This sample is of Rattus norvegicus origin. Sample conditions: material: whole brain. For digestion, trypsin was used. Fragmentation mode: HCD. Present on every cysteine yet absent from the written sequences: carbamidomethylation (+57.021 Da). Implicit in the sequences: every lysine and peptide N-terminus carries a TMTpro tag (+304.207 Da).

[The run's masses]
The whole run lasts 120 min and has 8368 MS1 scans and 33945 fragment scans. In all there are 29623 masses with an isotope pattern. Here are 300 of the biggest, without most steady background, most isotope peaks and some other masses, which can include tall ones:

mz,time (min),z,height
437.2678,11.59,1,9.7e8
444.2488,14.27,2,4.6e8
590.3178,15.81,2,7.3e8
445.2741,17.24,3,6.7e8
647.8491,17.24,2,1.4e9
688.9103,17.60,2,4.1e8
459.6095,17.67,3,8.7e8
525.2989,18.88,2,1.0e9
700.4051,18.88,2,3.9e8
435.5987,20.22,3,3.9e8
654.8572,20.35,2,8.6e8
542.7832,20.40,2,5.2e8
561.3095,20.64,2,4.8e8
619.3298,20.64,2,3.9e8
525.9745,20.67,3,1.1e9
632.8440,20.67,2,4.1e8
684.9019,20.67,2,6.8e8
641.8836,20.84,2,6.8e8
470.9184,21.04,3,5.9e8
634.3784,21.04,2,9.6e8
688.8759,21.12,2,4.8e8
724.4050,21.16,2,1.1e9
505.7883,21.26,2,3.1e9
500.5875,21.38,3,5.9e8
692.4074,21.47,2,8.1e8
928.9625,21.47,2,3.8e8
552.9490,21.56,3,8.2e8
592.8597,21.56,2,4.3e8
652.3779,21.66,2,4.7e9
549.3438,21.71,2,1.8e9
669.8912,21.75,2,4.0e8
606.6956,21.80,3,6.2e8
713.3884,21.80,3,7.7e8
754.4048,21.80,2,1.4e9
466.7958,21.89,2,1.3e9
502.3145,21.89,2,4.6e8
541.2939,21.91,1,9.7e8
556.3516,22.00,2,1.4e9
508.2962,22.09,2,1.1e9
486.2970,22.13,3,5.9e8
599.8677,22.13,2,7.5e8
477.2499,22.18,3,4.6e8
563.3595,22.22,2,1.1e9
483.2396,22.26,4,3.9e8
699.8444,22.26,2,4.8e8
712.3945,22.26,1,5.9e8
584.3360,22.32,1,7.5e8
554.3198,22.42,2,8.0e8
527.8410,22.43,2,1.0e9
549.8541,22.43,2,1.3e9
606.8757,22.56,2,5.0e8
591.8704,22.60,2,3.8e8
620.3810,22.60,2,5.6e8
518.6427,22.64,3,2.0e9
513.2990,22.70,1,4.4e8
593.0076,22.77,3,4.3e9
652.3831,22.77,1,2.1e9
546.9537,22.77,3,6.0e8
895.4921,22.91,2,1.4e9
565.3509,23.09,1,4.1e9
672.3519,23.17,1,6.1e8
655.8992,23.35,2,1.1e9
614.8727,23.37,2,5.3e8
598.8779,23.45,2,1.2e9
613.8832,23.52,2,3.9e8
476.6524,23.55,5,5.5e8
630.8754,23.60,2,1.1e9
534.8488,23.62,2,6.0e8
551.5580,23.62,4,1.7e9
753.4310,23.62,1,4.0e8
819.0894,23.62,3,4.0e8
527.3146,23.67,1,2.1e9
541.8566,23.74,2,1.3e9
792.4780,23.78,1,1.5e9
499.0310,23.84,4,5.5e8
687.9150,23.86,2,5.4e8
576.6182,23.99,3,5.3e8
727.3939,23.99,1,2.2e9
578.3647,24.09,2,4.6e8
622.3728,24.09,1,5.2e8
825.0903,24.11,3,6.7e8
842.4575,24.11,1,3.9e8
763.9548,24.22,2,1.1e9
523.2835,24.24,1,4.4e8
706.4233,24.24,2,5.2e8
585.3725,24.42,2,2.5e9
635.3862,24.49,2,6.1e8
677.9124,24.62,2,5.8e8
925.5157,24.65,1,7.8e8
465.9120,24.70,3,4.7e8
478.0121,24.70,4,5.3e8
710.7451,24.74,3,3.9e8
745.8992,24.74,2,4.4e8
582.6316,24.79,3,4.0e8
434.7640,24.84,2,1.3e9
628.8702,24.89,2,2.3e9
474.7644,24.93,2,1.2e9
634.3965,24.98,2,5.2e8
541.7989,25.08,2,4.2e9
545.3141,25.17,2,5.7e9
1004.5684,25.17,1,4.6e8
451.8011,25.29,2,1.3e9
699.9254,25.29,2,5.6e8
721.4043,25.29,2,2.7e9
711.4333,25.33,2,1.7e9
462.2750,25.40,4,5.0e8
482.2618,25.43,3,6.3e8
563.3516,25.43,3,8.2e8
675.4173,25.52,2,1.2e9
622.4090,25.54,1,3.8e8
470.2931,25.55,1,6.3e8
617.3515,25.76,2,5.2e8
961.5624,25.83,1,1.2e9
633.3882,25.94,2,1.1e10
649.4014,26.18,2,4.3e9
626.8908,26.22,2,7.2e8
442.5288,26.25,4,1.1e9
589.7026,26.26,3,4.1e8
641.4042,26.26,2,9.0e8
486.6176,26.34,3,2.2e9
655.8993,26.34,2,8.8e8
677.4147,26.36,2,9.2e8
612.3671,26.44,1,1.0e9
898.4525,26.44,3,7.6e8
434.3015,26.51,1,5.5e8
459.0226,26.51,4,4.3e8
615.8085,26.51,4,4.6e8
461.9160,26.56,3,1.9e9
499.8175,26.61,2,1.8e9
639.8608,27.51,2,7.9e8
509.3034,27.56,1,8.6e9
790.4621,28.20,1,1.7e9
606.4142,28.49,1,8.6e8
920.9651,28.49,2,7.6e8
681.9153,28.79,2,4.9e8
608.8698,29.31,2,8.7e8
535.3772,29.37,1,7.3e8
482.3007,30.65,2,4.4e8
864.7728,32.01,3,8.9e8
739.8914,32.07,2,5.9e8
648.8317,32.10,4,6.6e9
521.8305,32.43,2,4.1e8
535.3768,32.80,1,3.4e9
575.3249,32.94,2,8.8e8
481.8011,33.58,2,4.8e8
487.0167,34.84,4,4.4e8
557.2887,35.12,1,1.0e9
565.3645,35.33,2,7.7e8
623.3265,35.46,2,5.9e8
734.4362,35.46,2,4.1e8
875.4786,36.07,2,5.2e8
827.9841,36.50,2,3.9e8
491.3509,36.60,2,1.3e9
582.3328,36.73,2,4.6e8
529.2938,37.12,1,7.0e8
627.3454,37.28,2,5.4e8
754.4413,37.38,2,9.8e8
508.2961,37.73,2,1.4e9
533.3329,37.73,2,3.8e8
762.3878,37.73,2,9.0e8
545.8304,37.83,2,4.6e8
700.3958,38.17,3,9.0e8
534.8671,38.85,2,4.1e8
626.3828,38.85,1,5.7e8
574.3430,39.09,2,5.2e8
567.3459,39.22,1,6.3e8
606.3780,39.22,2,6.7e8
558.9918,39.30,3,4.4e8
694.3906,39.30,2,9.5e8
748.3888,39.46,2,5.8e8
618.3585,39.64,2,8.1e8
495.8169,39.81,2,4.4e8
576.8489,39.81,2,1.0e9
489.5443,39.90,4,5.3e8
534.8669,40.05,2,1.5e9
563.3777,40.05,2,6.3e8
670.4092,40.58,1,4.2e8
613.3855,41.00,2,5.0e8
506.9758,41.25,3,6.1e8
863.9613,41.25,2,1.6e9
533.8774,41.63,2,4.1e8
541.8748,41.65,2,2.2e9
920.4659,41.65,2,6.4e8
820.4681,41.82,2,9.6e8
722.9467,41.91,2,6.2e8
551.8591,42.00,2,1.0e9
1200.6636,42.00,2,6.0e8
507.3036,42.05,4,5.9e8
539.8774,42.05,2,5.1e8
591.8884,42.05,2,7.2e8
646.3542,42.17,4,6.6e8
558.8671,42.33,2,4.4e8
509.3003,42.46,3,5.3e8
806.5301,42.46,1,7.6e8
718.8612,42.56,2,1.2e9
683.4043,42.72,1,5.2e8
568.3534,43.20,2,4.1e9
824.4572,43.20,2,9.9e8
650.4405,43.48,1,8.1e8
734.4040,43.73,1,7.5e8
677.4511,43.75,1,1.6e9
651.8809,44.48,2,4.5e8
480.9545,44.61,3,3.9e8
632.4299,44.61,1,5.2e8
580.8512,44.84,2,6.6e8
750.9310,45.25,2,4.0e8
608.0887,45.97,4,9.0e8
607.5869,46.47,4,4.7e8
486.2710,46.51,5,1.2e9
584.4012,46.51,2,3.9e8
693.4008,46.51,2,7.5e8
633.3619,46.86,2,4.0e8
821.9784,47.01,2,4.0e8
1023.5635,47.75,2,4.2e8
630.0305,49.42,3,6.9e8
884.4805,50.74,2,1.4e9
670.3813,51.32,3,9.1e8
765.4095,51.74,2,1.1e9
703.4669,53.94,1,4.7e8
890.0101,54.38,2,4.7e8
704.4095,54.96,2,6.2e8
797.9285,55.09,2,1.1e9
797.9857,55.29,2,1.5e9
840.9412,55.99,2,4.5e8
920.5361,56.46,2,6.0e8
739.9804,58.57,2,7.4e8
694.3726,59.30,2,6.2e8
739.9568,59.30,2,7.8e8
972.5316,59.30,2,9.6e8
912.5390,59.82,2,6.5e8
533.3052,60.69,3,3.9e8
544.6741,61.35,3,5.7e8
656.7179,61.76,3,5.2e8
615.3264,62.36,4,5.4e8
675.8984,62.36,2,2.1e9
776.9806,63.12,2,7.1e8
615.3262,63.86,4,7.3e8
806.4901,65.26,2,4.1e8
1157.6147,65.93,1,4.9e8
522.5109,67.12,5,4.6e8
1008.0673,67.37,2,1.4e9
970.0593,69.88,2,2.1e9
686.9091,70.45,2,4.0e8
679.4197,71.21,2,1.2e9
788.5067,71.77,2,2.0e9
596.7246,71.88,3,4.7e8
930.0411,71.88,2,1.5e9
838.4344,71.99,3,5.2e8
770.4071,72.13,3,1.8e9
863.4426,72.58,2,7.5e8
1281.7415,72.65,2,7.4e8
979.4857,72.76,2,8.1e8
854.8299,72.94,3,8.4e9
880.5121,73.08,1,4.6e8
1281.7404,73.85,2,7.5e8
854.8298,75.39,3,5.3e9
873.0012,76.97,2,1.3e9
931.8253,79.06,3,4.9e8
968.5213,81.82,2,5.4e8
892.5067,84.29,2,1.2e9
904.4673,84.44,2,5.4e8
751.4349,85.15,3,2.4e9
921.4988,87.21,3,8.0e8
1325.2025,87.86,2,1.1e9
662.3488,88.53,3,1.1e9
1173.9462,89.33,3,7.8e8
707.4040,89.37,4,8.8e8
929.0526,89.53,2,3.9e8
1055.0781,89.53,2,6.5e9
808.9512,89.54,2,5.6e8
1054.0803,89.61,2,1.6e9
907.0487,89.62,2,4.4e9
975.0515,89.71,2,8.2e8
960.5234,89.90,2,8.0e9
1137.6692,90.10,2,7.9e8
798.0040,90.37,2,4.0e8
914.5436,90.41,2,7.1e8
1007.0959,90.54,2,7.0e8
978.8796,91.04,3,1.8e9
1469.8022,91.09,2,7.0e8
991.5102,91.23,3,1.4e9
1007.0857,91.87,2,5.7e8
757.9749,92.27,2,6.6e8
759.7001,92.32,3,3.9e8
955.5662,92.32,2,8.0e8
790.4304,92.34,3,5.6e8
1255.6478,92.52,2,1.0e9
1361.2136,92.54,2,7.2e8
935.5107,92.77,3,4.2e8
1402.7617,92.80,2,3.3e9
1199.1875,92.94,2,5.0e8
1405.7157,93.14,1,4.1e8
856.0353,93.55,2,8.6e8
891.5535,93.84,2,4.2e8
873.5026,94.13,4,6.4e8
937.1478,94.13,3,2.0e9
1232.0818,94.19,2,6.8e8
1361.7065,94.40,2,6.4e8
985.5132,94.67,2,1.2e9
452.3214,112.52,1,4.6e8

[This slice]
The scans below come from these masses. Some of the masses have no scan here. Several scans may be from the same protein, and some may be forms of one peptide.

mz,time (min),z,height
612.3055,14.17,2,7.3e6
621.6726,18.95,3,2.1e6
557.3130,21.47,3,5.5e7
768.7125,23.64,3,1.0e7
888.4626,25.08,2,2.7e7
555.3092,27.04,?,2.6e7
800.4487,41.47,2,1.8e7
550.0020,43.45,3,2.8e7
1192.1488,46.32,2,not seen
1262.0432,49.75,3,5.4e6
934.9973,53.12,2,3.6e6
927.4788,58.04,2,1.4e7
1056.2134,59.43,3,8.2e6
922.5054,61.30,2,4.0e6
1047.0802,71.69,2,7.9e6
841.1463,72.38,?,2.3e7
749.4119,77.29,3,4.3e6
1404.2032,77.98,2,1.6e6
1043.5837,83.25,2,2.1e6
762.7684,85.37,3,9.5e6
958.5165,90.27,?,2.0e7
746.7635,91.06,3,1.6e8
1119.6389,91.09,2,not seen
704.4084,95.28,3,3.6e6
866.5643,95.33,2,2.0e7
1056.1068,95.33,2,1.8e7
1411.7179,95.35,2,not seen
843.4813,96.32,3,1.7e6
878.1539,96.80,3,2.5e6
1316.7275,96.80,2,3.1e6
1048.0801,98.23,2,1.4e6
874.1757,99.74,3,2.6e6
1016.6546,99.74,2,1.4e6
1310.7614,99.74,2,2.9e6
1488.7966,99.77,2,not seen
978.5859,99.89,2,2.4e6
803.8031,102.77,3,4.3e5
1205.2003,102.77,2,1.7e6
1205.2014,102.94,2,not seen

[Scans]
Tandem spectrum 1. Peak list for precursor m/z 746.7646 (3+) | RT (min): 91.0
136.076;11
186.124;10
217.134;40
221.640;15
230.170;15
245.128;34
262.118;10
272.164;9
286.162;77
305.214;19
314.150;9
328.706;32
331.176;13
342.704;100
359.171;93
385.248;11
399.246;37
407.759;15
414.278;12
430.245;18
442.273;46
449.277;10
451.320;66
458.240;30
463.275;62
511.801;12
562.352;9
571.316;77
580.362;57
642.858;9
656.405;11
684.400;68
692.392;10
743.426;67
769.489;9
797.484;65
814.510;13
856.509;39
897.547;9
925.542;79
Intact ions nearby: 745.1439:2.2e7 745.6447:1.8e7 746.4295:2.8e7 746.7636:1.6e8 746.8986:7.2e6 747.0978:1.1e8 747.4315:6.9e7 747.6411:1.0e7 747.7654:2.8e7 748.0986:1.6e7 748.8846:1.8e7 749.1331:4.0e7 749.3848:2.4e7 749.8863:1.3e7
Identified fragments:
m/z 451.320: y1
m/z 580.362: y2
m/z 743.426: y3
m/z 856.509: y4
m/z 442.273: b1
m/z 221.640: b1^2+
m/z 571.316: b2
m/z 286.162: b2^2+
m/z 684.400: b3
m/z 342.704: b3^2+
m/z 797.484: b4
m/z 399.246: b4^2+
m/z 925.542: b5
m/z 463.275: b5^2+
m/z 511.801: b6^2+
m/z 562.352: y2-H2O
m/z 414.278: a1
m/z 656.405: a3
m/z 769.489: a4
m/z 897.547: a5
m/z 217.134: int(PF-CO)
m/z 245.128: int(PF)
m/z 262.118: int(FN)
m/z 359.171: int(PFN)
m/z 458.240: int(PFNV)
m/z 136.076: imm(Y)
m/z 305.214: cleaved tag
Suggested sequence: HELLQPFNVLYEK
ID confidence: 0.99

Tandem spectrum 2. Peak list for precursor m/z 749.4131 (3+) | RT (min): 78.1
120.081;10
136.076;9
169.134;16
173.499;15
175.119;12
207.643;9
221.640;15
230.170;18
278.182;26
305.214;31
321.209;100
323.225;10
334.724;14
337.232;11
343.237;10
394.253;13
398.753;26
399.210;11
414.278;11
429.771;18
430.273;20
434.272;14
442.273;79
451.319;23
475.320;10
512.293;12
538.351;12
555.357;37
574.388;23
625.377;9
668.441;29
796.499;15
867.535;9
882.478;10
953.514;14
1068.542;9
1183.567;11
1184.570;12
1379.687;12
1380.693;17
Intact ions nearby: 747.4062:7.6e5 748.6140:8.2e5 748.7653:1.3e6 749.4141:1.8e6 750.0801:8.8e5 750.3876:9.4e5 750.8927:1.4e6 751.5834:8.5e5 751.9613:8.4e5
Identified fragments:
m/z 175.119: y1
m/z 399.210: y3
m/z 512.293: y4
m/z 625.377: y5
m/z 882.478: y7
m/z 953.514: y8
m/z 1068.542: y9
m/z 1183.567: y10
m/z 1379.687: y12
m/z 442.273: b1
m/z 221.640: b1^2+
m/z 555.357: b2
m/z 278.182: b2^2+
m/z 668.441: b3
m/z 334.724: b3^2+
m/z 796.499: b4
m/z 398.753: b4^2+
m/z 867.535: b5
m/z 434.272: b5^2+
m/z 414.278: a1
m/z 305.214: cleaved tag
m/z 1184.570: y10 M+1
m/z 1380.693: y12 M+1
Suggested sequence: HLLQAPVDDAQEILHSR
ID confidence: 0.99

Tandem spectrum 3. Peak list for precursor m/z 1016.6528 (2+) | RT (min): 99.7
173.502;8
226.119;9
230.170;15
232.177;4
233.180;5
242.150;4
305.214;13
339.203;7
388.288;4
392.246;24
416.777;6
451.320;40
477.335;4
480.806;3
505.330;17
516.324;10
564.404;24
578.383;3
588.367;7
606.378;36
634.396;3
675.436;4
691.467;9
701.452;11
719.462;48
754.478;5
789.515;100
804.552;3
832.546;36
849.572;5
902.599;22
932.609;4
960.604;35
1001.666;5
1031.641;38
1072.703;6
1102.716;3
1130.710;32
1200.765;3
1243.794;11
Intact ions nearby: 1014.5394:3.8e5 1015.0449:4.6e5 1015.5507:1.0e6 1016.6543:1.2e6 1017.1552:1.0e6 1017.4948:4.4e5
Identified fragments:
m/z 451.320: y1
m/z 564.404: y2
m/z 789.515: y4
m/z 902.599: y5
m/z 1001.666: y6
m/z 1072.703: y7
m/z 1200.765: y8
m/z 392.246: b1
m/z 505.330: b2
m/z 606.378: b3
m/z 719.462: b4
m/z 832.546: b5
m/z 960.604: b6
m/z 1031.641: b7
m/z 1130.710: b8
m/z 1243.794: b9
m/z 675.436: y3-NH3
m/z 588.367: b3-H2O
m/z 701.452: b4-H2O
m/z 477.335: a2
m/z 578.383: a3
m/z 691.467: a4
m/z 804.552: a5
m/z 932.609: a6
m/z 1102.716: a8
m/z 226.119: int(PQ)
m/z 242.150: int(LQ)
m/z 339.203: int(LPQ)
m/z 305.214: cleaved tag
Suggested sequence: SLTLLQAVLPQIK
ID confidence: 0.99

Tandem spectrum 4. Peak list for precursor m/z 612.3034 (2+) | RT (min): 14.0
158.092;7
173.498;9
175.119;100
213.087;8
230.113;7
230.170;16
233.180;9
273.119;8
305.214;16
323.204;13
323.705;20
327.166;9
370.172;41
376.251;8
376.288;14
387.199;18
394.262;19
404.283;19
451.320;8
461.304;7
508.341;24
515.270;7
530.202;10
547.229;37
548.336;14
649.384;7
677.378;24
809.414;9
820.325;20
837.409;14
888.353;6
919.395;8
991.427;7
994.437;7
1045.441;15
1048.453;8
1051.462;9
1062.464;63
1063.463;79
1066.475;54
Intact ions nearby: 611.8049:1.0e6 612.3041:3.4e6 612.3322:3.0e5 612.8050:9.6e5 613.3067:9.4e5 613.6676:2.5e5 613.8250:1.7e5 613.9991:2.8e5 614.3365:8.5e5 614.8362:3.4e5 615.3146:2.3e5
Identified fragments:
m/z 175.119: y1
m/z 387.199: y3
m/z 547.229: y4
m/z 820.325: y7
m/z 404.283: b1
m/z 461.304: b2
m/z 548.336: b3
m/z 677.378: b4
m/z 837.409: b5
m/z 158.092: y1-NH3
m/z 273.119: y2-NH3
m/z 370.172: y3-NH3
m/z 530.202: y4-NH3
m/z 376.288: a1
m/z 649.384: a4
m/z 809.414: a5
m/z 213.087: int(PD)
m/z 305.214: cleaved tag
Suggested sequence: VGSECPDR
ID confidence: 0.99

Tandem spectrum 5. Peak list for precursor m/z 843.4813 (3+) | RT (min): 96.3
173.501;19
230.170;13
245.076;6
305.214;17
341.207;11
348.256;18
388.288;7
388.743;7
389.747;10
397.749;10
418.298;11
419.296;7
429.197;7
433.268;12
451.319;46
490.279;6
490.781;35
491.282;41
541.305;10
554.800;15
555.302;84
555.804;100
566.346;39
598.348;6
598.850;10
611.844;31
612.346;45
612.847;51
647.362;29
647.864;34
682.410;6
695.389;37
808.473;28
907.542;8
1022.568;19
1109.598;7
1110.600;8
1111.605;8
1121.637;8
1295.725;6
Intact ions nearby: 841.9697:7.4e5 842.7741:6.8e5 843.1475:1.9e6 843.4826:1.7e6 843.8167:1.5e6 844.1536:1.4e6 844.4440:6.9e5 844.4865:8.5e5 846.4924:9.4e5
Identified fragments:
m/z 451.319: y1
m/z 341.207: y3^2+
m/z 397.749: y4^2+
m/z 418.298: b1
m/z 490.781: b6^2+
m/z 612.346: b8^2+
m/z 647.864: b9^2+
m/z 388.743: y4-H2O^2+
m/z 305.214: cleaved tag
m/z 491.282: b6^2+ M+1
m/z 612.847: b8^2+ M+1
Suggested sequence: LHEQAPRSAHRFITEK
ID confidence: 0.90

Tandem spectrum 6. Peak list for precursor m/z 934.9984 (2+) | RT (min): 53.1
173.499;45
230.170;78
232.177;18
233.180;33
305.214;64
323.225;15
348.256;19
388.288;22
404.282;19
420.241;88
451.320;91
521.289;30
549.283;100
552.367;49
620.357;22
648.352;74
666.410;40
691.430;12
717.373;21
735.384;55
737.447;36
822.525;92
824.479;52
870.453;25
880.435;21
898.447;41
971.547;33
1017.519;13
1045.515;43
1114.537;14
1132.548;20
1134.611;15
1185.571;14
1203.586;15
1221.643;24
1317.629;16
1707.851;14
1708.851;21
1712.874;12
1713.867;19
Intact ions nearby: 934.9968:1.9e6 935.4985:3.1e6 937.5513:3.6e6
Identified fragments:
m/z 451.320: y1
m/z 552.367: y2
m/z 666.410: y3
m/z 737.447: y4
m/z 824.479: y5
m/z 971.547: y6
m/z 1134.611: y7
m/z 1221.643: y8
m/z 420.241: b1
m/z 549.283: b2
m/z 648.352: b3
m/z 735.384: b4
m/z 898.447: b5
m/z 1045.515: b6
m/z 1132.548: b7
m/z 1203.586: b8
m/z 1317.629: b9
m/z 717.373: b4-H2O
m/z 880.435: b5-H2O
m/z 1114.537: b7-H2O
m/z 1185.571: b8-H2O
m/z 521.289: a2
m/z 620.357: a3
m/z 870.453: a5
m/z 1017.519: a6
m/z 305.214: cleaved tag
Suggested sequence: DEVSYFSANTK
ID confidence: 0.99

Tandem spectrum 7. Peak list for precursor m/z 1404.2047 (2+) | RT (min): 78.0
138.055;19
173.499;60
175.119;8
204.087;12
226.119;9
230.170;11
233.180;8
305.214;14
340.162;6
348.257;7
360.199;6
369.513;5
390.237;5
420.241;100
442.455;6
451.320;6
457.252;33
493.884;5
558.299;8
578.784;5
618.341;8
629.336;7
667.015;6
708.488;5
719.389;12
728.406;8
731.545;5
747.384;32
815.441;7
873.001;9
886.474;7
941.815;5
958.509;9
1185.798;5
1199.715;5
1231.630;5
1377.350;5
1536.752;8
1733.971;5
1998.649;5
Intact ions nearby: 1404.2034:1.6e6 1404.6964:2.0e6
Identified fragments:
m/z 175.119: y1
m/z 360.199: y4
m/z 457.252: y5
m/z 558.299: y6
m/z 629.336: y7
m/z 728.406: y8
m/z 815.441: y9
m/z 886.474: y10
m/z 420.241: b1
m/z 618.341: b3
m/z 747.384: b4
m/z 719.389: a4
m/z 226.119: int(PQ)
m/z 340.162: int(PQN)
m/z 305.214: cleaved tag
Suggested sequence: DPTEPQNSVFGTCLAASVATPGAGR
ID confidence: 0.90

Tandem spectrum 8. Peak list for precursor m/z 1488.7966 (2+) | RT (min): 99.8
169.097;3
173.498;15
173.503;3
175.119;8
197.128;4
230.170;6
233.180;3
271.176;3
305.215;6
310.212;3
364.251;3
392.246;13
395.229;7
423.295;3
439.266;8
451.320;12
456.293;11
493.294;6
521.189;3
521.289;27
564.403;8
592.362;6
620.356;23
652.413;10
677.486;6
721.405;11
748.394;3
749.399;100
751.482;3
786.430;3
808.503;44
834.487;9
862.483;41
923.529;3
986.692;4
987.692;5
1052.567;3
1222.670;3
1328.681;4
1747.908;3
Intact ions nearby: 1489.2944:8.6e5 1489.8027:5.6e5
Identified fragments:
m/z 175.119: y1
m/z 456.293: y4
m/z 652.413: y6
m/z 751.482: y7
m/z 808.503: y8
m/z 923.529: y9
m/z 1052.567: y10
m/z 1328.681: y12
m/z 392.246: b1
m/z 521.289: b2
m/z 620.356: b3
m/z 749.399: b4
m/z 862.483: b5
m/z 271.176: y2-NH3
m/z 439.266: y4-NH3
m/z 364.251: a1
m/z 493.294: a2
m/z 592.362: a3
m/z 721.405: a4
m/z 834.487: a5
m/z 169.097: int(PA)
m/z 197.128: int(VP)
m/z 521.189: int(FEED)
m/z 305.215: cleaved tag
Suggested sequence: SEVEIPATVTAFVFEEDGVPVPALR
ID confidence: 0.99

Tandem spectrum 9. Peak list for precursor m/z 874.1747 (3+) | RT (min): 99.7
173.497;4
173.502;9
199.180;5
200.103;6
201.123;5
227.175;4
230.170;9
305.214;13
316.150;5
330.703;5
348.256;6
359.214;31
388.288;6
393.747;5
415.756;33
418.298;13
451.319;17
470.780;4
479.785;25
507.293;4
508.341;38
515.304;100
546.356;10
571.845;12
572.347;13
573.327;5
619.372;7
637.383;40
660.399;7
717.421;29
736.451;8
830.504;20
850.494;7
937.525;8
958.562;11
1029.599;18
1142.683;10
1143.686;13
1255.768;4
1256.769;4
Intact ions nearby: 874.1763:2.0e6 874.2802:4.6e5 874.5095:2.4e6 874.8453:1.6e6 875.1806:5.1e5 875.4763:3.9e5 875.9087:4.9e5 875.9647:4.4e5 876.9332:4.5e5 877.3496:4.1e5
Identified fragments:
m/z 451.319: y1
m/z 508.341: y2
m/z 637.383: y3
m/z 736.451: y4
m/z 850.494: y5
m/z 937.525: y6
m/z 418.298: b1
m/z 546.356: b2
m/z 660.399: b3
m/z 717.421: b4
m/z 830.504: b5
m/z 958.562: b6
m/z 1029.599: b7
m/z 1142.683: b8
m/z 1255.768: b9
m/z 619.372: y3-H2O
m/z 199.180: int(LL-CO)
m/z 200.103: int(QA)
m/z 201.123: int(IS)
m/z 227.175: int(LL)
m/z 316.150: int(ISD)
m/z 305.214: cleaved tag
m/z 1143.686: b8 M+1
m/z 1256.769: b9 M+1
Suggested sequence: LQNGLQALLISDLSNVEGK
ID confidence: 0.99

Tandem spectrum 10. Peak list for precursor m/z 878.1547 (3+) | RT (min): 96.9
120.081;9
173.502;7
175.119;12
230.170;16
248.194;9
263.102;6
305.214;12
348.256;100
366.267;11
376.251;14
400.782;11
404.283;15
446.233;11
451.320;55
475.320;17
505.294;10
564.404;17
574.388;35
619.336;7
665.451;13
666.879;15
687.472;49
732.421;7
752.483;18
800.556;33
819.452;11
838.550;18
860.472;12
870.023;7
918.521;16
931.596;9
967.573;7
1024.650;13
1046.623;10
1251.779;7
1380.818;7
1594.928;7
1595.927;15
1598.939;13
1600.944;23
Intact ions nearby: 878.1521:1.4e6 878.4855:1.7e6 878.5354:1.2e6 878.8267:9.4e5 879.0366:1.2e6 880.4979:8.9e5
Identified fragments:
m/z 451.320: y1
m/z 564.404: y2
m/z 665.451: y3
m/z 752.483: y4
m/z 967.573: y6
m/z 404.283: b1
m/z 475.320: b2
m/z 574.388: b3
m/z 687.472: b4
m/z 800.556: b5
m/z 931.596: b6
m/z 1046.623: b7
m/z 263.102: int(FD)
m/z 120.081: imm(F)
m/z 305.214: cleaved tag
Suggested sequence: VAVLLMDTQGAFDSQSTIK
ID confidence: 0.99
Probable second peptide in the scan: AENLSVPVIGALLR [z=2] - y1 175.119, b2 505.294, b3 619.336, b4 732.421, b5 819.452, y8 838.550, b6 918.521, y10 1024.650, y12 1251.779, y13 1380.818

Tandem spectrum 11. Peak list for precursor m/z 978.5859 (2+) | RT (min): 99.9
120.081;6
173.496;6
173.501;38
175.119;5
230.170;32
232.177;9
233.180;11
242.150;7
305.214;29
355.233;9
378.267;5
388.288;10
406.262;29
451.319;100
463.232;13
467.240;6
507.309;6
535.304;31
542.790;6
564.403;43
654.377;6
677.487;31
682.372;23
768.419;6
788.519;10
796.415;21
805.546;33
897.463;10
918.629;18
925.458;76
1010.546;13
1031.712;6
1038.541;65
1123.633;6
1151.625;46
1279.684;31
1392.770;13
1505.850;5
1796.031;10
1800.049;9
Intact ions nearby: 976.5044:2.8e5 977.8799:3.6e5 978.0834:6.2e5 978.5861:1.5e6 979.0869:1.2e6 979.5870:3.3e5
Identified fragments:
m/z 451.319: y1
m/z 564.403: y2
m/z 677.487: y3
m/z 805.546: y4
m/z 918.629: y5
m/z 1031.712: y6
m/z 406.262: b1
m/z 535.304: b2
m/z 682.372: b3
m/z 796.415: b4
m/z 925.458: b5
m/z 1038.541: b6
m/z 1151.625: b7
m/z 1279.684: b8
m/z 1392.770: b9
m/z 1505.850: b10
m/z 788.519: y4-NH3
m/z 378.267: a1
m/z 507.309: a2
m/z 654.377: a3
m/z 768.419: a4
m/z 897.463: a5
m/z 1010.546: a6
m/z 1123.633: a7
m/z 242.150: int(IQ)
m/z 355.233: int(LIQ)
m/z 120.081: imm(F)
m/z 305.214: cleaved tag
Suggested sequence: TEFNELIQLLK
ID confidence: 0.99

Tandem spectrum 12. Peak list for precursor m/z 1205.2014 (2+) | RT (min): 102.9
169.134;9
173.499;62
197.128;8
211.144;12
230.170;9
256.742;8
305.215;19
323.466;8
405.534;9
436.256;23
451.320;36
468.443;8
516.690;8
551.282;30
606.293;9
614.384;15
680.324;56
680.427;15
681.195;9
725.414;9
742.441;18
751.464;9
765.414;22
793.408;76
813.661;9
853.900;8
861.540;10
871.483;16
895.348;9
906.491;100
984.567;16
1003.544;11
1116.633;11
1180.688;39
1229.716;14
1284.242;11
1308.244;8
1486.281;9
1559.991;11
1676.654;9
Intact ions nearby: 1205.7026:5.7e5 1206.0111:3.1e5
Identified fragments:
m/z 451.320: y1
m/z 614.384: y2
m/z 742.441: y3
m/z 871.483: y4
m/z 984.567: y5
m/z 1180.688: y7
m/z 436.256: b1
m/z 551.282: b2
m/z 680.324: b3
m/z 793.408: b4
m/z 906.491: b5
m/z 1003.544: b6
m/z 1116.633: b7
m/z 1229.716: b8
m/z 725.414: y3-NH3
m/z 765.414: a4
m/z 169.134: int(PV-CO)
m/z 197.128: int(PV)
m/z 211.144: int(LP)
m/z 305.215: cleaved tag
Suggested sequence: MDELLPLIPVLEQYK
ID confidence: 0.99

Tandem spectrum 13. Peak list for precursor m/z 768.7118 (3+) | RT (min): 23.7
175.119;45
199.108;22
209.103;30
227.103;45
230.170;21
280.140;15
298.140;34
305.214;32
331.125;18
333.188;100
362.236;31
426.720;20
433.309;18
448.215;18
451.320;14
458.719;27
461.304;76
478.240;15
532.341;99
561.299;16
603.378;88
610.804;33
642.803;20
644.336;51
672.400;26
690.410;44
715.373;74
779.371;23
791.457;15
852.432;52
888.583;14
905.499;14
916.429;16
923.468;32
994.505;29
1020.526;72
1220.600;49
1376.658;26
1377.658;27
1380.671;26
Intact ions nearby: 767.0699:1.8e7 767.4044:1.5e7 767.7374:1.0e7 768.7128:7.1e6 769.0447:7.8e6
Identified fragments:
m/z 175.119: y1
m/z 333.188: y3
m/z 448.215: y4
m/z 561.299: y5
m/z 779.371: y7
m/z 916.429: y8
m/z 458.719: y8^2+
m/z 642.803: y12^2+
m/z 362.236: b1
m/z 461.304: b2
m/z 532.341: b3
m/z 603.378: b4
m/z 690.410: b5
m/z 791.457: b6
m/z 905.499: b7
m/z 1020.526: b8
m/z 644.336: y6-CH4SO
m/z 715.373: y7-CH4SO
m/z 852.432: y8-CH4SO
m/z 426.720: y8-CH4SO^2+
m/z 923.468: y9-CH4SO
m/z 994.505: y10-CH4SO
m/z 1220.600: y12-CH4SO
m/z 610.804: y12-CH4SO^2+
m/z 672.400: b5-H2O
m/z 433.309: a2
m/z 199.108: int(PE-CO)
m/z 209.103: int(AH)
m/z 227.103: int(PE)
m/z 280.140: int(AAH)
m/z 298.140: int(PEA)
m/z 331.125: int(TND)
m/z 305.214: cleaved tag
Suggested sequence: GVAASTNDPEAAHAM(ox)LDSAR
ID confidence: 0.99

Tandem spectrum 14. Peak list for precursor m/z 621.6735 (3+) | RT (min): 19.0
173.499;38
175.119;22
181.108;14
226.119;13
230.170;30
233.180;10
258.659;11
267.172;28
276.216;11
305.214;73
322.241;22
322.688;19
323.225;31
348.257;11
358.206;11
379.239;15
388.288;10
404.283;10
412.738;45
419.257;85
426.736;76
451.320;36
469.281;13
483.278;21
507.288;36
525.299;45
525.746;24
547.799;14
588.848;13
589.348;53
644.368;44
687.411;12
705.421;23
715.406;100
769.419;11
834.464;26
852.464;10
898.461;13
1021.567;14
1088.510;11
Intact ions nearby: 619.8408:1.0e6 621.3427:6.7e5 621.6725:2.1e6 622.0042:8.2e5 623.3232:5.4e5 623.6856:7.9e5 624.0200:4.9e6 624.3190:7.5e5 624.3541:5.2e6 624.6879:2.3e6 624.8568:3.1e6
Identified fragments:
m/z 451.320: y1
m/z 769.419: y4
m/z 898.461: y5
m/z 419.257: b1
m/z 644.368: b3
m/z 715.406: b4
m/z 852.464: b5
m/z 426.736: b5^2+
m/z 483.278: b6^2+
m/z 547.799: b7^2+
m/z 705.421: y4-CH4SO
m/z 834.464: y5-CH4SO
m/z 687.411: a4
m/z 305.214: cleaved tag
Suggested sequence: NPQAHIEGNM(ox)K
ID confidence: 0.99

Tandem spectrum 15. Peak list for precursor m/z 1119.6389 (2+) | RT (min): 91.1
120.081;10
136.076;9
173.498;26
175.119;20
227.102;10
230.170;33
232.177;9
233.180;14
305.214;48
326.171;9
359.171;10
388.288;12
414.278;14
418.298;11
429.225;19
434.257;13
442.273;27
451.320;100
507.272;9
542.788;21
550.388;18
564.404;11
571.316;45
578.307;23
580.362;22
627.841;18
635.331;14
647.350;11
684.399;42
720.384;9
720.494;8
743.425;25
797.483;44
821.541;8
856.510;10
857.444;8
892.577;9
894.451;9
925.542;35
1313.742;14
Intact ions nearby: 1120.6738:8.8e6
Same neutral mass as scan 1, at another charge and at about the same time. Shared peaks include that scan's b2, b3, b4, b5, y1, y2, y3 and y4.
Identified fragments:
m/z 451.320: y1
m/z 580.362: y2
m/z 743.425: y3
m/z 856.510: y4
m/z 1313.742: y8
m/z 442.273: b1
m/z 571.316: b2
m/z 684.399: b3
m/z 797.483: b4
m/z 925.542: b5
m/z 414.278: a1
m/z 359.171: int(PFN)
m/z 120.081: imm(F)
m/z 136.076: imm(Y)
m/z 305.214: cleaved tag
Suggested sequence: HELLQPFNVLYEK
ID confidence: 0.99

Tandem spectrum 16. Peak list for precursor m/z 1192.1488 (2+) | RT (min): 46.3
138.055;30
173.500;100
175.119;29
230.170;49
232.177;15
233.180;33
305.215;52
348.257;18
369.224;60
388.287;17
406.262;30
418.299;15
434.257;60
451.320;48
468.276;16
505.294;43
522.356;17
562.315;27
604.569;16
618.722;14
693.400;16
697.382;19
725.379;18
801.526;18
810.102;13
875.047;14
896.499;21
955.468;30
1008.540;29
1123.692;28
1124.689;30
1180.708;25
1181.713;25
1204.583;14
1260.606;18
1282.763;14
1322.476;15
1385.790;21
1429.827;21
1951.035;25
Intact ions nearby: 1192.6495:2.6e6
Identified fragments:
m/z 175.119: y1
m/z 369.224: y3
m/z 801.526: y4
m/z 1123.692: y7
m/z 1180.708: y8
m/z 434.257: b1
m/z 505.294: b2
m/z 562.315: b3
m/z 725.379: b4
m/z 955.468: b6
m/z 1260.606: b9
m/z 406.262: a1
m/z 697.382: a4
m/z 305.215: cleaved tag
m/z 1124.689: y7 M+1
m/z 1181.713: y8 M+1
Suggested sequence: EAGYTEFTGPPQKPPR
ID confidence: 0.99

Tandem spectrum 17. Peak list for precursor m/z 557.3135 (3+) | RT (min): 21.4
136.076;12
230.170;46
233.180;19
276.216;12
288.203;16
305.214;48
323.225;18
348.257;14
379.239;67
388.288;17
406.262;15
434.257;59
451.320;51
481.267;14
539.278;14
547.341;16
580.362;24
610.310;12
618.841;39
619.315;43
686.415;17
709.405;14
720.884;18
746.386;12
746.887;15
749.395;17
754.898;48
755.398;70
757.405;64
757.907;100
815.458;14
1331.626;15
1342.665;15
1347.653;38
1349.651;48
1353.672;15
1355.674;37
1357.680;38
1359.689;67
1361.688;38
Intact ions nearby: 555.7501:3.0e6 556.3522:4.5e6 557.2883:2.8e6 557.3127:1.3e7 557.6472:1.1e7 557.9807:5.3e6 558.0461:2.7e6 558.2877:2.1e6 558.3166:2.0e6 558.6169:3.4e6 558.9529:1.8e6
Identified fragments:
m/z 451.320: y1
m/z 580.362: y2
m/z 709.405: y3
m/z 618.841: y7^2+
m/z 434.257: b1
m/z 547.341: b2
m/z 481.267: b5^2+
m/z 610.310: b7^2+
m/z 686.415: b3-NH3
m/z 815.458: b4-NH3
m/z 406.262: a1
m/z 305.214: cleaved tag
Suggested sequence: ELREEEEK
ID confidence: 0.98

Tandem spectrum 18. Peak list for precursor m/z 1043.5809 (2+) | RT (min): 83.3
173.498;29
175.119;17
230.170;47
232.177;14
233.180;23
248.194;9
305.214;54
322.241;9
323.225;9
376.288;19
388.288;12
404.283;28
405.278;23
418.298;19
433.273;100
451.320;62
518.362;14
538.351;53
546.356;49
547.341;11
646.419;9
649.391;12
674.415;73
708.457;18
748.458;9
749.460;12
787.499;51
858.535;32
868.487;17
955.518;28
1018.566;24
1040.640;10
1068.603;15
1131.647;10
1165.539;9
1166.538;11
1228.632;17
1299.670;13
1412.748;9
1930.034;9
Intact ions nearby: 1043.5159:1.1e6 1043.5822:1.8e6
Identified fragments:
m/z 451.320: y1
m/z 538.351: y2
m/z 708.457: y4
m/z 868.487: y5
m/z 955.518: y6
m/z 1068.603: y7
m/z 1228.632: y8
m/z 1299.670: y9
m/z 1412.748: y10
m/z 433.273: b1
m/z 546.356: b2
m/z 674.415: b3
m/z 787.499: b4
m/z 858.535: b5
m/z 1018.566: b6
m/z 1131.647: b7
m/z 405.278: a1
m/z 518.362: a2
m/z 646.419: a3
m/z 305.214: cleaved tag
Suggested sequence: QIQLACLSCGLSK
ID confidence: 0.99

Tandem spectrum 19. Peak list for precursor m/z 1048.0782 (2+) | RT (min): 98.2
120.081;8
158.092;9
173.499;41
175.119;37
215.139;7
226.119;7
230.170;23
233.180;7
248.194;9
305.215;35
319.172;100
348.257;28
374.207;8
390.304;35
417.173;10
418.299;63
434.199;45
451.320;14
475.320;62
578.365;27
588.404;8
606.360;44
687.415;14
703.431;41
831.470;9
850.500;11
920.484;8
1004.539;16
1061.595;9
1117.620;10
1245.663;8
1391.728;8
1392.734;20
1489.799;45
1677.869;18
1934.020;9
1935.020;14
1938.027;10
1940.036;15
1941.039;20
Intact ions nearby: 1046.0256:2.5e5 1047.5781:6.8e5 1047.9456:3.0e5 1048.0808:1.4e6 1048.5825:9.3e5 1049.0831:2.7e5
Identified fragments:
m/z 175.119: y1
m/z 687.415: y6
m/z 1004.539: y9
m/z 1117.620: y10
m/z 1489.799: y13
m/z 1677.869: y15
m/z 418.299: b1
m/z 475.320: b2
m/z 606.360: b3
m/z 831.470: b5
m/z 158.092: y1-NH3
m/z 1391.728: b10-NH3
m/z 390.304: a1
m/z 578.365: a3
m/z 226.119: int(PQ)
m/z 120.081: imm(F)
m/z 305.215: cleaved tag
Suggested sequence: LGMPQFLSTEAQSLLR
ID confidence: 0.99
Probable second peptide in the scan: LGLDFPNLPYLIDGSR [z=2] - y3 319.172, y4 434.199, b3 588.404, b4 703.431, b5 850.500, y8 920.484, b7 1061.595

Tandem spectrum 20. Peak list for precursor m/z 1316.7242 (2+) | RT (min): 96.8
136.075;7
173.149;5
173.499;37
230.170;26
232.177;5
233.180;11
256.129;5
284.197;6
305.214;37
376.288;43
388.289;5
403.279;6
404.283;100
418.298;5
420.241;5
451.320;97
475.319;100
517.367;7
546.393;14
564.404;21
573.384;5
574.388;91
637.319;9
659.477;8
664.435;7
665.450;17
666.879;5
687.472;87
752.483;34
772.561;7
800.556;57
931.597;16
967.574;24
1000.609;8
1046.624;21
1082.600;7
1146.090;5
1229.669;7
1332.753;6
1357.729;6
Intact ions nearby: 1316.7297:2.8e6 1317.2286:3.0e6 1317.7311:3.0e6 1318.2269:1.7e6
Same neutral mass as scan 10, in a different charge state and at about the same time. Recurring here: that scan's b5, b6, b7, y1, y2, y3, y4 and y6.
Identified fragments:
m/z 451.320: y1
m/z 564.404: y2
m/z 665.450: y3
m/z 752.483: y4
m/z 967.574: y6
m/z 1082.600: y7
m/z 1229.669: y8
m/z 1357.729: y10
m/z 404.283: b1
m/z 475.319: b2
m/z 574.388: b3
m/z 687.472: b4
m/z 800.556: b5
m/z 931.597: b6
m/z 1046.624: b7
m/z 1332.753: b10
m/z 376.288: a1
m/z 546.393: a3
m/z 659.477: a4
m/z 772.561: a5
m/z 284.197: int(AVL)
m/z 305.214: cleaved tag
Suggested sequence: VAVLLMDTQGAFDSQSTIK
ID confidence: 0.99

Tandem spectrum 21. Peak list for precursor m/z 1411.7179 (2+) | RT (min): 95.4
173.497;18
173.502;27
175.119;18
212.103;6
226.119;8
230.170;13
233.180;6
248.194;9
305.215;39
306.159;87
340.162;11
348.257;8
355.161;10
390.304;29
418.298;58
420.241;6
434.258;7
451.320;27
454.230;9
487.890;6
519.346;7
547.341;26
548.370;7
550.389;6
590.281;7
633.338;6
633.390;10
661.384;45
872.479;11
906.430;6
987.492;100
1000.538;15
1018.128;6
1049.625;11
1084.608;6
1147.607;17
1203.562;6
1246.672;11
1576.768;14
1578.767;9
Identified fragments:
m/z 175.119: y1
m/z 306.159: y2
m/z 633.338: y5
m/z 987.492: y8
m/z 1203.562: y10
m/z 1576.768: y13
m/z 418.298: b1
m/z 547.341: b2
m/z 661.384: b3
m/z 872.479: b5
m/z 1000.538: b6
m/z 1147.607: b7
m/z 1246.672: b8
m/z 390.304: a1
m/z 519.346: a2
m/z 633.390: a3
m/z 212.103: int(NP)
m/z 226.119: int(PQ)
m/z 340.162: int(PNQ)
m/z 355.161: int(PQE)
m/z 454.230: int(PQEV)
m/z 590.281: int(PLYTD)
m/z 305.215: cleaved tag
Suggested sequence: IENPNQFVPLYTDPQEVLDMR
ID confidence: 0.99

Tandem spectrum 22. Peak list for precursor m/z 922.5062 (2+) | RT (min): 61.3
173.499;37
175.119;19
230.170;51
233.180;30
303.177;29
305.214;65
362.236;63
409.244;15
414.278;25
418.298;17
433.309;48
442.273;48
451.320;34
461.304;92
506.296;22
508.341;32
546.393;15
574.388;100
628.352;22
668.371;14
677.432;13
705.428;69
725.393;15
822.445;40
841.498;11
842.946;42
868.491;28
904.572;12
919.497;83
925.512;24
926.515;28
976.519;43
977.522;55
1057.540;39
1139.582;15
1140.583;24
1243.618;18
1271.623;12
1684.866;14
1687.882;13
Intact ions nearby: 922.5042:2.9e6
Identified fragments:
m/z 451.320: y1
m/z 508.341: y2
m/z 668.371: y3
m/z 725.393: y4
m/z 822.445: y5
m/z 919.497: y6
m/z 976.519: y7
m/z 1139.582: y8
m/z 362.236: b1
m/z 461.304: b2
m/z 574.388: b3
m/z 705.428: b4
m/z 868.491: b5
m/z 925.512: b6
m/z 433.309: a2
m/z 546.393: a3
m/z 677.432: a4
m/z 305.214: cleaved tag
m/z 926.515: b6 M+1
Suggested sequence: GVLMYGPPGCGK
ID confidence: 0.99

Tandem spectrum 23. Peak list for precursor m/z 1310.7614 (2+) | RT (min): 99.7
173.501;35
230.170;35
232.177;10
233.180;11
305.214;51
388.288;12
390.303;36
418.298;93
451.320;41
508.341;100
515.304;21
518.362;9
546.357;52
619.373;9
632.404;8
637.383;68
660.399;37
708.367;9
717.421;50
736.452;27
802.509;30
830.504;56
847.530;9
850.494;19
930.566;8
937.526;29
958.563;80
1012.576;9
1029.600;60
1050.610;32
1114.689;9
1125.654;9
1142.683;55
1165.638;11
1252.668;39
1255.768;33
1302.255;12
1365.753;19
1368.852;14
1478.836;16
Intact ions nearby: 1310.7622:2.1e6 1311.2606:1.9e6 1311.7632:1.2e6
The same neutral mass as scan 9, at another charge and at about the same time. Recurring here: scan 9's b8, b9, y1, y2, y3, y4, y5 and y6.
Identified fragments:
m/z 451.320: y1
m/z 508.341: y2
m/z 637.383: y3
m/z 736.452: y4
m/z 850.494: y5
m/z 937.526: y6
m/z 1050.610: y7
m/z 1165.638: y8
m/z 1252.668: y9
m/z 1365.753: y10
m/z 1478.836: y11
m/z 418.298: b1
m/z 546.357: b2
m/z 660.399: b3
m/z 717.421: b4
m/z 830.504: b5
m/z 958.563: b6
m/z 1029.600: b7
m/z 1142.683: b8
m/z 1255.768: b9
m/z 1368.852: b10
m/z 619.373: y3-H2O
m/z 1012.576: b7-NH3
m/z 1125.654: b8-NH3
m/z 390.303: a1
m/z 518.362: a2
m/z 632.404: a3
m/z 802.509: a5
m/z 930.566: a6
m/z 1114.689: a8
m/z 1302.255: parent-NH3^2+
m/z 305.214: cleaved tag
Suggested sequence: LQNGLQALLISDLSNVEGK
ID confidence: 0.99

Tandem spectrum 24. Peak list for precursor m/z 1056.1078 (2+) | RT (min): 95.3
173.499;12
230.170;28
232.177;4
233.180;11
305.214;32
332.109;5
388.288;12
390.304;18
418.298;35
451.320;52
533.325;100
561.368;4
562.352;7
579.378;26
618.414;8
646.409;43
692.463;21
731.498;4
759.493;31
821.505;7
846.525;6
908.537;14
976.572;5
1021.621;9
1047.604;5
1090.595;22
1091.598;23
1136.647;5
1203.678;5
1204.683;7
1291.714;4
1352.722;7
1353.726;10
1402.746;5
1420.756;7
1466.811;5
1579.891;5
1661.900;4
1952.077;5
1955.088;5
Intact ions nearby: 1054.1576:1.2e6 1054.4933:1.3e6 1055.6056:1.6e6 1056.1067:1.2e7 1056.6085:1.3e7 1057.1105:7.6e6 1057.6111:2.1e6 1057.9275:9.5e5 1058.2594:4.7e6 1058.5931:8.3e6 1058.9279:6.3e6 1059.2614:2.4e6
Identified fragments:
m/z 451.320: y1
m/z 579.378: y2
m/z 692.463: y3
m/z 821.505: y4
m/z 908.537: y5
m/z 1021.621: y6
m/z 1136.647: y7
m/z 1352.722: y9
m/z 418.298: b1
m/z 533.325: b2
m/z 646.409: b3
m/z 759.493: b4
m/z 846.525: b5
m/z 1090.595: b7
m/z 1203.678: b8
m/z 561.368: y2-H2O
m/z 562.352: y2-NH3
m/z 390.304: a1
m/z 618.414: a3
m/z 731.498: a4
m/z 1047.604: parent-NH3^2+
m/z 332.109: int(SED)
m/z 305.214: cleaved tag
m/z 1091.598: b7 M+1
m/z 1204.683: b8 M+1
m/z 1353.726: y9 M+1
Suggested sequence: LDIISEDISELQK
ID confidence: 0.99

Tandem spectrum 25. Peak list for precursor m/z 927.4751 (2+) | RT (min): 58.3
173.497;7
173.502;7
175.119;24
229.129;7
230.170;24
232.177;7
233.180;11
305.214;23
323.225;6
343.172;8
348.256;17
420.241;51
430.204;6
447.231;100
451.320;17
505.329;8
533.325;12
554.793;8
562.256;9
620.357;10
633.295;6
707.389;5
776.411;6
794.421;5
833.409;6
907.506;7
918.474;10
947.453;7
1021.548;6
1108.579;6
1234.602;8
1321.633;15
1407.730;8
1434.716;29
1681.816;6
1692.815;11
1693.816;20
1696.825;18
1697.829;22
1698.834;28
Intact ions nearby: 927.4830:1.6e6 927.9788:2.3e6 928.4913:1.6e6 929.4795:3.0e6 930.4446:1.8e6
Identified fragments:
m/z 175.119: y1
m/z 447.231: y4
m/z 562.256: y5
m/z 633.295: y6
m/z 833.409: y8
m/z 947.453: y9
m/z 1234.602: y12
m/z 1321.633: y13
m/z 1434.716: y14
m/z 420.241: b1
m/z 533.325: b2
m/z 620.357: b3
m/z 707.389: b4
m/z 794.421: b5
m/z 907.506: b6
m/z 1021.548: b7
m/z 1108.579: b8
m/z 1407.730: b11
m/z 229.129: y2-NH3
m/z 343.172: y3-NH3
m/z 430.204: y4-NH3
m/z 776.411: b5-H2O
m/z 505.329: a2
m/z 918.474: parent-H2O^2+
m/z 305.214: cleaved tag
Suggested sequence: DISSSLNSLADSNAR
ID confidence: 0.99

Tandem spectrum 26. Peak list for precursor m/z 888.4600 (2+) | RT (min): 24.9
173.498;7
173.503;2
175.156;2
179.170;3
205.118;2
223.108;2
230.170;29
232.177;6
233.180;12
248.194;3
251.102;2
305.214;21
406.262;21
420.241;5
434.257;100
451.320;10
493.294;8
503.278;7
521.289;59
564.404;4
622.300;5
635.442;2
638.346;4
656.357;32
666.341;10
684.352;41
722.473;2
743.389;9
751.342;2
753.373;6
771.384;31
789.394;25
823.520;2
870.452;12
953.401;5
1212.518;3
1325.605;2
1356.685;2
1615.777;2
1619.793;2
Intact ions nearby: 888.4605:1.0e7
Identified fragments:
m/z 451.320: y1
m/z 564.404: y2
m/z 635.442: y3
m/z 722.473: y4
m/z 823.520: y5
m/z 1356.685: y10
m/z 420.241: b1
m/z 622.300: b3
m/z 751.342: b4
m/z 953.401: b6
m/z 1212.518: b9
m/z 1325.605: b10
m/z 305.214: cleaved tag
Suggested sequence: DSDESDTSALK
ID confidence: 0.90

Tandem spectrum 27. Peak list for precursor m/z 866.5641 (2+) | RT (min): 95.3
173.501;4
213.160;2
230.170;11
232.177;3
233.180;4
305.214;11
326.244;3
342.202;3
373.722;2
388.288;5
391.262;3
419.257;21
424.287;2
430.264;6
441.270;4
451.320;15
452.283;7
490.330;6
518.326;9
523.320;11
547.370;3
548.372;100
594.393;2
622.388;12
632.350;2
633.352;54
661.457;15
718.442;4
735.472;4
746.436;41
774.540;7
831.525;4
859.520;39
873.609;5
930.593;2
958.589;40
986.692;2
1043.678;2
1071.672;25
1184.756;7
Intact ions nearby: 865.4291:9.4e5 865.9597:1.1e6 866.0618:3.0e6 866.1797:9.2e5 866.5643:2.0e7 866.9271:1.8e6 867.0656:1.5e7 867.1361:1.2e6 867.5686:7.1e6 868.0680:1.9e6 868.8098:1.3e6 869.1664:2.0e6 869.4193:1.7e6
Identified fragments:
m/z 451.320: y1
m/z 548.372: y2
m/z 661.457: y3
m/z 774.540: y4
m/z 873.609: y5
m/z 986.692: y6
m/z 419.257: b1
m/z 518.326: b2
m/z 633.352: b3
m/z 746.436: b4
m/z 859.520: b5
m/z 958.589: b6
m/z 1071.672: b7
m/z 1184.756: b8
m/z 391.262: a1
m/z 490.330: a2
m/z 718.442: a4
m/z 831.525: a5
m/z 930.593: a6
m/z 1043.678: a7
m/z 213.160: int(IV)
m/z 326.244: int(IIV)
m/z 342.202: int(DII)
m/z 441.270: int(VDII)
m/z 305.214: cleaved tag
Suggested sequence: NVDIIVLLPK
ID confidence: 0.99

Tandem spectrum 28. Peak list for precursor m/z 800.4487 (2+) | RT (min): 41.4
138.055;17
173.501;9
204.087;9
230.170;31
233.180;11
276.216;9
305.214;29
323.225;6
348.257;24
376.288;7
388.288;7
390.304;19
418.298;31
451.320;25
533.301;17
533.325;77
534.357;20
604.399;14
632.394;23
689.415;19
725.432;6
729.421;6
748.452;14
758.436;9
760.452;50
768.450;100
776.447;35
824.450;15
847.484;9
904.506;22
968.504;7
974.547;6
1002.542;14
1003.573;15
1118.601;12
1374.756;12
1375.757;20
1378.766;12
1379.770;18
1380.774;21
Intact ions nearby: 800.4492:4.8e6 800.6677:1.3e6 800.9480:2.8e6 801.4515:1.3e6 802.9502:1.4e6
Identified fragments:
m/z 451.320: y1
m/z 824.450: y4
m/z 968.504: y6
m/z 418.298: b1
m/z 533.325: b2
m/z 632.394: b3
m/z 689.415: b4
m/z 776.447: b5
m/z 1002.542: b7
m/z 534.357: y2-CH4SO
m/z 760.452: y4-CH4SO
m/z 847.484: y5-CH4SO
m/z 904.506: y6-CH4SO
m/z 1003.573: y7-CH4SO
m/z 1118.601: y8-CH4SO
m/z 758.436: b5-H2O
m/z 390.304: a1
m/z 604.399: a3
m/z 748.452: a5
m/z 974.547: a7
m/z 768.450: parent-CH4SO^2+
m/z 305.214: cleaved tag
Suggested sequence: LDVGSPEM(ox)K
ID confidence: 0.99

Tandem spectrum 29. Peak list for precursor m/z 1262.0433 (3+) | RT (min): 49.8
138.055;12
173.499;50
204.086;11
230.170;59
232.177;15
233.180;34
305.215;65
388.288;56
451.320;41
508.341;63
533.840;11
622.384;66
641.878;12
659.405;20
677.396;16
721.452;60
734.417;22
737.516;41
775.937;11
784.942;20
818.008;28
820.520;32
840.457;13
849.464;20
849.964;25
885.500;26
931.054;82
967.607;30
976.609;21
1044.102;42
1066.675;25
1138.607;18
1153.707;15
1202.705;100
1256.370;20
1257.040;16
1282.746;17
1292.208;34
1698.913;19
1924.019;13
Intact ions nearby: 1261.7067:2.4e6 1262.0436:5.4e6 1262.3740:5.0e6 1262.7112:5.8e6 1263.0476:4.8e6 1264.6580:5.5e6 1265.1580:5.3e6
Identified fragments:
m/z 451.320: y1
m/z 508.341: y2
m/z 622.384: y3
m/z 721.452: y4
m/z 820.520: y5
m/z 976.609: y7
m/z 1202.705: y9
m/z 818.008: y10^2+
m/z 931.054: y12^2+
m/z 1044.102: y14^2+
m/z 737.516: b1
m/z 967.607: b3
m/z 1066.675: b4
m/z 533.840: b4^2+
m/z 1153.707: b5
m/z 1282.746: b6
m/z 641.878: b6^2+
m/z 677.396: b7^2+
m/z 734.417: b8^2+
m/z 784.942: b9^2+
m/z 849.464: b10^2+
m/z 1924.019: b12
m/z 775.937: b9-H2O^2+
m/z 840.457: b10-H2O^2+
m/z 1256.370: parent-NH3^3+
m/z 659.405: int(PEK)
m/z 885.500: int(PEPEK)
m/z 305.215: cleaved tag
m/z 849.964: b10^2+ M+1
Suggested sequence: KTEVSEANTEPEPEKPEGVVVNGK
ID confidence: 0.99

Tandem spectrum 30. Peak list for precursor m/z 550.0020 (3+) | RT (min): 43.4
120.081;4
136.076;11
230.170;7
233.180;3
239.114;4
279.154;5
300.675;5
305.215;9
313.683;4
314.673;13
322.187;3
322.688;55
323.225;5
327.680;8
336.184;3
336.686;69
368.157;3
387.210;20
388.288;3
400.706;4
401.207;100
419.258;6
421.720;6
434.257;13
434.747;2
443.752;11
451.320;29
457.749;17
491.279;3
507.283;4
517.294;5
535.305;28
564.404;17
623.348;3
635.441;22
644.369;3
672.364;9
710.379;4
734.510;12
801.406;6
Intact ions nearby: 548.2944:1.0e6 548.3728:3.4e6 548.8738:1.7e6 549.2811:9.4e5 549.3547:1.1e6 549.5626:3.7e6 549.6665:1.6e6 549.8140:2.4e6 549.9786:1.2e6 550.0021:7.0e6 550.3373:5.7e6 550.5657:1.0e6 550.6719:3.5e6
Identified fragments:
m/z 451.320: y1
m/z 564.404: y2
m/z 635.441: y3
m/z 734.510: y4
m/z 434.257: b1
m/z 535.305: b2
m/z 672.364: b3
m/z 336.686: b3^2+
m/z 801.406: b4
m/z 401.207: b4^2+
m/z 457.749: b5^2+
m/z 507.283: b6^2+
m/z 517.294: b2-H2O
m/z 327.680: b3-H2O^2+
m/z 644.369: a3
m/z 239.114: int(TH)
m/z 368.157: int(THE)
m/z 305.215: cleaved tag
Suggested sequence: ETHEIVALK
ID confidence: 0.50
Other possibilities: ETHEIVAIK (prob. 0.50)
The sequence fits with Ile and with Leu.

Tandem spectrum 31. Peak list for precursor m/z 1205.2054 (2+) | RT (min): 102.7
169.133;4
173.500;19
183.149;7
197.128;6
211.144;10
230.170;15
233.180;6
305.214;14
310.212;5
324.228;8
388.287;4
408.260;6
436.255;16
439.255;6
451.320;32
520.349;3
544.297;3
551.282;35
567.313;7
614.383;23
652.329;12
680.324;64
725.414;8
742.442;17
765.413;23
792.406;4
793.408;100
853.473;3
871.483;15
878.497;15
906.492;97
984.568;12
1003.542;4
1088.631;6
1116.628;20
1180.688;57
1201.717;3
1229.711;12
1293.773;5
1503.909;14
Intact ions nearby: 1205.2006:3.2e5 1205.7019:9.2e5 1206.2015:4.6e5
The same precursor as scan 12 and at about the same time. The peaks in common include scan 12's b7, b8, y1, y2, y3, y4, y5 and y7.
Identified fragments:
m/z 451.320: y1
m/z 614.383: y2
m/z 742.442: y3
m/z 871.483: y4
m/z 984.568: y5
m/z 1180.688: y7
m/z 1293.773: y8
m/z 1503.909: y10
m/z 436.255: b1
m/z 551.282: b2
m/z 680.324: b3
m/z 793.408: b4
m/z 906.492: b5
m/z 1003.542: b6
m/z 1116.628: b7
m/z 1229.711: b8
m/z 725.414: y3-NH3
m/z 853.473: y4-H2O
m/z 408.260: a1
m/z 652.329: a3
m/z 765.413: a4
m/z 878.497: a5
m/z 1088.631: a7
m/z 1201.717: a8
m/z 169.133: int(PV-CO)
m/z 183.149: int(LP-CO)
m/z 197.128: int(PV)
m/z 211.144: int(LP)
m/z 310.212: int(IPV)
m/z 324.228: int(LLP)
m/z 439.255: int(PVLE)
m/z 520.349: int(PLIPV)
m/z 567.313: int(PVLEQ)
m/z 305.214: cleaved tag
Suggested sequence: MDELLPLIPVLEQYK
ID confidence: 0.99

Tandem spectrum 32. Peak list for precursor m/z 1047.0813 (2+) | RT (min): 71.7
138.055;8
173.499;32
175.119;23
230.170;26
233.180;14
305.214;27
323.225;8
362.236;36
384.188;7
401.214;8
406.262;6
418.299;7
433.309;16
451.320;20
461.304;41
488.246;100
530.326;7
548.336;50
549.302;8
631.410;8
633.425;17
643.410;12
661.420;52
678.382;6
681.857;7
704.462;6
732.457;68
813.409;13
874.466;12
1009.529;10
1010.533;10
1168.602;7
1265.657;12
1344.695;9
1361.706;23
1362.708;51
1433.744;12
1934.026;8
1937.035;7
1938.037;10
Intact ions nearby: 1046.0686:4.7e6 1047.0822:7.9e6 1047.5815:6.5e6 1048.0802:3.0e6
Identified fragments:
m/z 175.119: y1
m/z 401.214: y3
m/z 488.246: y4
m/z 813.409: y7
m/z 1009.529: y9
m/z 1361.706: y13
m/z 362.236: b1
m/z 461.304: b2
m/z 548.336: b3
m/z 661.420: b4
m/z 732.457: b5
m/z 384.188: y3-NH3
m/z 530.326: b3-H2O
m/z 643.410: b4-H2O
m/z 433.309: a2
m/z 633.425: a4
m/z 704.462: a5
m/z 549.302: int(PPGTPV)
m/z 305.214: cleaved tag
m/z 1010.533: y9 M+1
Suggested sequence: GVSLAPPGTPVPLDSPER
ID confidence: 0.99

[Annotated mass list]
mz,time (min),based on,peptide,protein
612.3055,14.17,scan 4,VGSECPDR,Pabpc4
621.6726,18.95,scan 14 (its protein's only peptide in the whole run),NPQAHIEGNM(ox)K,Gmds (rests on one peptide)
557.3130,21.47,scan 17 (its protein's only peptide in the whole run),ELREEEEK,Zmat2 (rests on one peptide)
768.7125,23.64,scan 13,GVAASTNDPEAAHAM(ox)LDSAR,Tln2
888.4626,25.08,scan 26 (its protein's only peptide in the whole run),DSDESDTSALK,Dock11 (rests on one peptide)
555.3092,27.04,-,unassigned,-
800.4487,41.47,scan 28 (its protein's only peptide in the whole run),LDVGSPEM(ox)K,Bcap31 (rests on one peptide)
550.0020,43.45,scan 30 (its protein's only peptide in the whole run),ETHEIVALK (I or L uncertain),Cdk5 (rests on one peptide)
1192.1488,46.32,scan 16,EAGYTEFTGPPQKPPR,Ptk2b
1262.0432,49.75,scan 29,KTEVSEANTEPEPEKPEGVVVNGK,Add2
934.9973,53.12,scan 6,DEVSYFSANTK,Plcl1
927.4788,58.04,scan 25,DISSSLNSLADSNAR,Mta2
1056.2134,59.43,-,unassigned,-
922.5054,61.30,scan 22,GVLMYGPPGCGK,Psmc4
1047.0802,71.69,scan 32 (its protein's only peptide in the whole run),GVSLAPPGTPVPLDSPER,Rnf39 (rests on one peptide)
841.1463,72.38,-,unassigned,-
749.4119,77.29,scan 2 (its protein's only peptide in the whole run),HLLQAPVDDAQEILHSR,Sec23a (rests on one peptide)
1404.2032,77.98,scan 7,DPTEPQNSVFGTCLAASVATPGAGR,Plxnb2
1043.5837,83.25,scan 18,QIQLACLSCGLSK,Plcl1
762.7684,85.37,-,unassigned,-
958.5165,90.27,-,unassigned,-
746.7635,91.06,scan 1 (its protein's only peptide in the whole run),HELLQPFNVLYEK,Pa2g4 (rests on one peptide)
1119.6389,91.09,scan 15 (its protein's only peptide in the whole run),HELLQPFNVLYEK,Pa2g4 (rests on one peptide)
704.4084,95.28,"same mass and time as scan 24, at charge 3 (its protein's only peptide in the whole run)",LDIISEDISELQK,Nup54 (rests on one peptide)
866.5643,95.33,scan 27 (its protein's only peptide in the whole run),NVDIIVLLPK,Thnsl2 (rests on one peptide)
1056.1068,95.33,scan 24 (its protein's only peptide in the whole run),LDIISEDISELQK,Nup54 (rests on one peptide)
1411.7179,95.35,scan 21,IENPNQFVPLYTDPQEVLDMR,Add2
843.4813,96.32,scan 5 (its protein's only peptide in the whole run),LHEQAPRSAHRFITEK,St6galnac4 (rests on one peptide)
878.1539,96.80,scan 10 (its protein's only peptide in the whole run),VAVLLMDTQGAFDSQSTIK,Atl2 (rests on one peptide)
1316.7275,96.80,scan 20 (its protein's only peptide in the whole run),VAVLLMDTQGAFDSQSTIK,Atl2 (rests on one peptide)
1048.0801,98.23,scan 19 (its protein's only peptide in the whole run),LGMPQFLSTEAQSLLR,Rps6ka1 (rests on one peptide)
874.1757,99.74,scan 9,LQNGLQALLISDLSNVEGK,Nrdc
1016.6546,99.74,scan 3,SLTLLQAVLPQIK,Arhgap44
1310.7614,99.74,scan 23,LQNGLQALLISDLSNVEGK,Nrdc
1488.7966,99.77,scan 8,SEVEIPATVTAFVFEEDGVPVPALR,Add2
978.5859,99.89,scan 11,TEFNELIQLLK,Tph2
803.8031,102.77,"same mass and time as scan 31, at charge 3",MDELLPLIPVLEQYK,Olfm3
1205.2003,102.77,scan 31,MDELLPLIPVLEQYK,Olfm3
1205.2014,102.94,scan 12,MDELLPLIPVLEQYK,Olfm3

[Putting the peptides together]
- Scans 6 and 18: 2 peptides of Inactive phospholipase C-like protein 1 (Plcl1, Q62688). These scans cover residues 703-713 and 1055-1067 of its 1096 residues.
- Scans 8, 21 and 29: 3 peptides of Beta-adducin (Add2, Q05764). These scans cover residues 396-420, 479-499 and 628-651 of its 725 residues.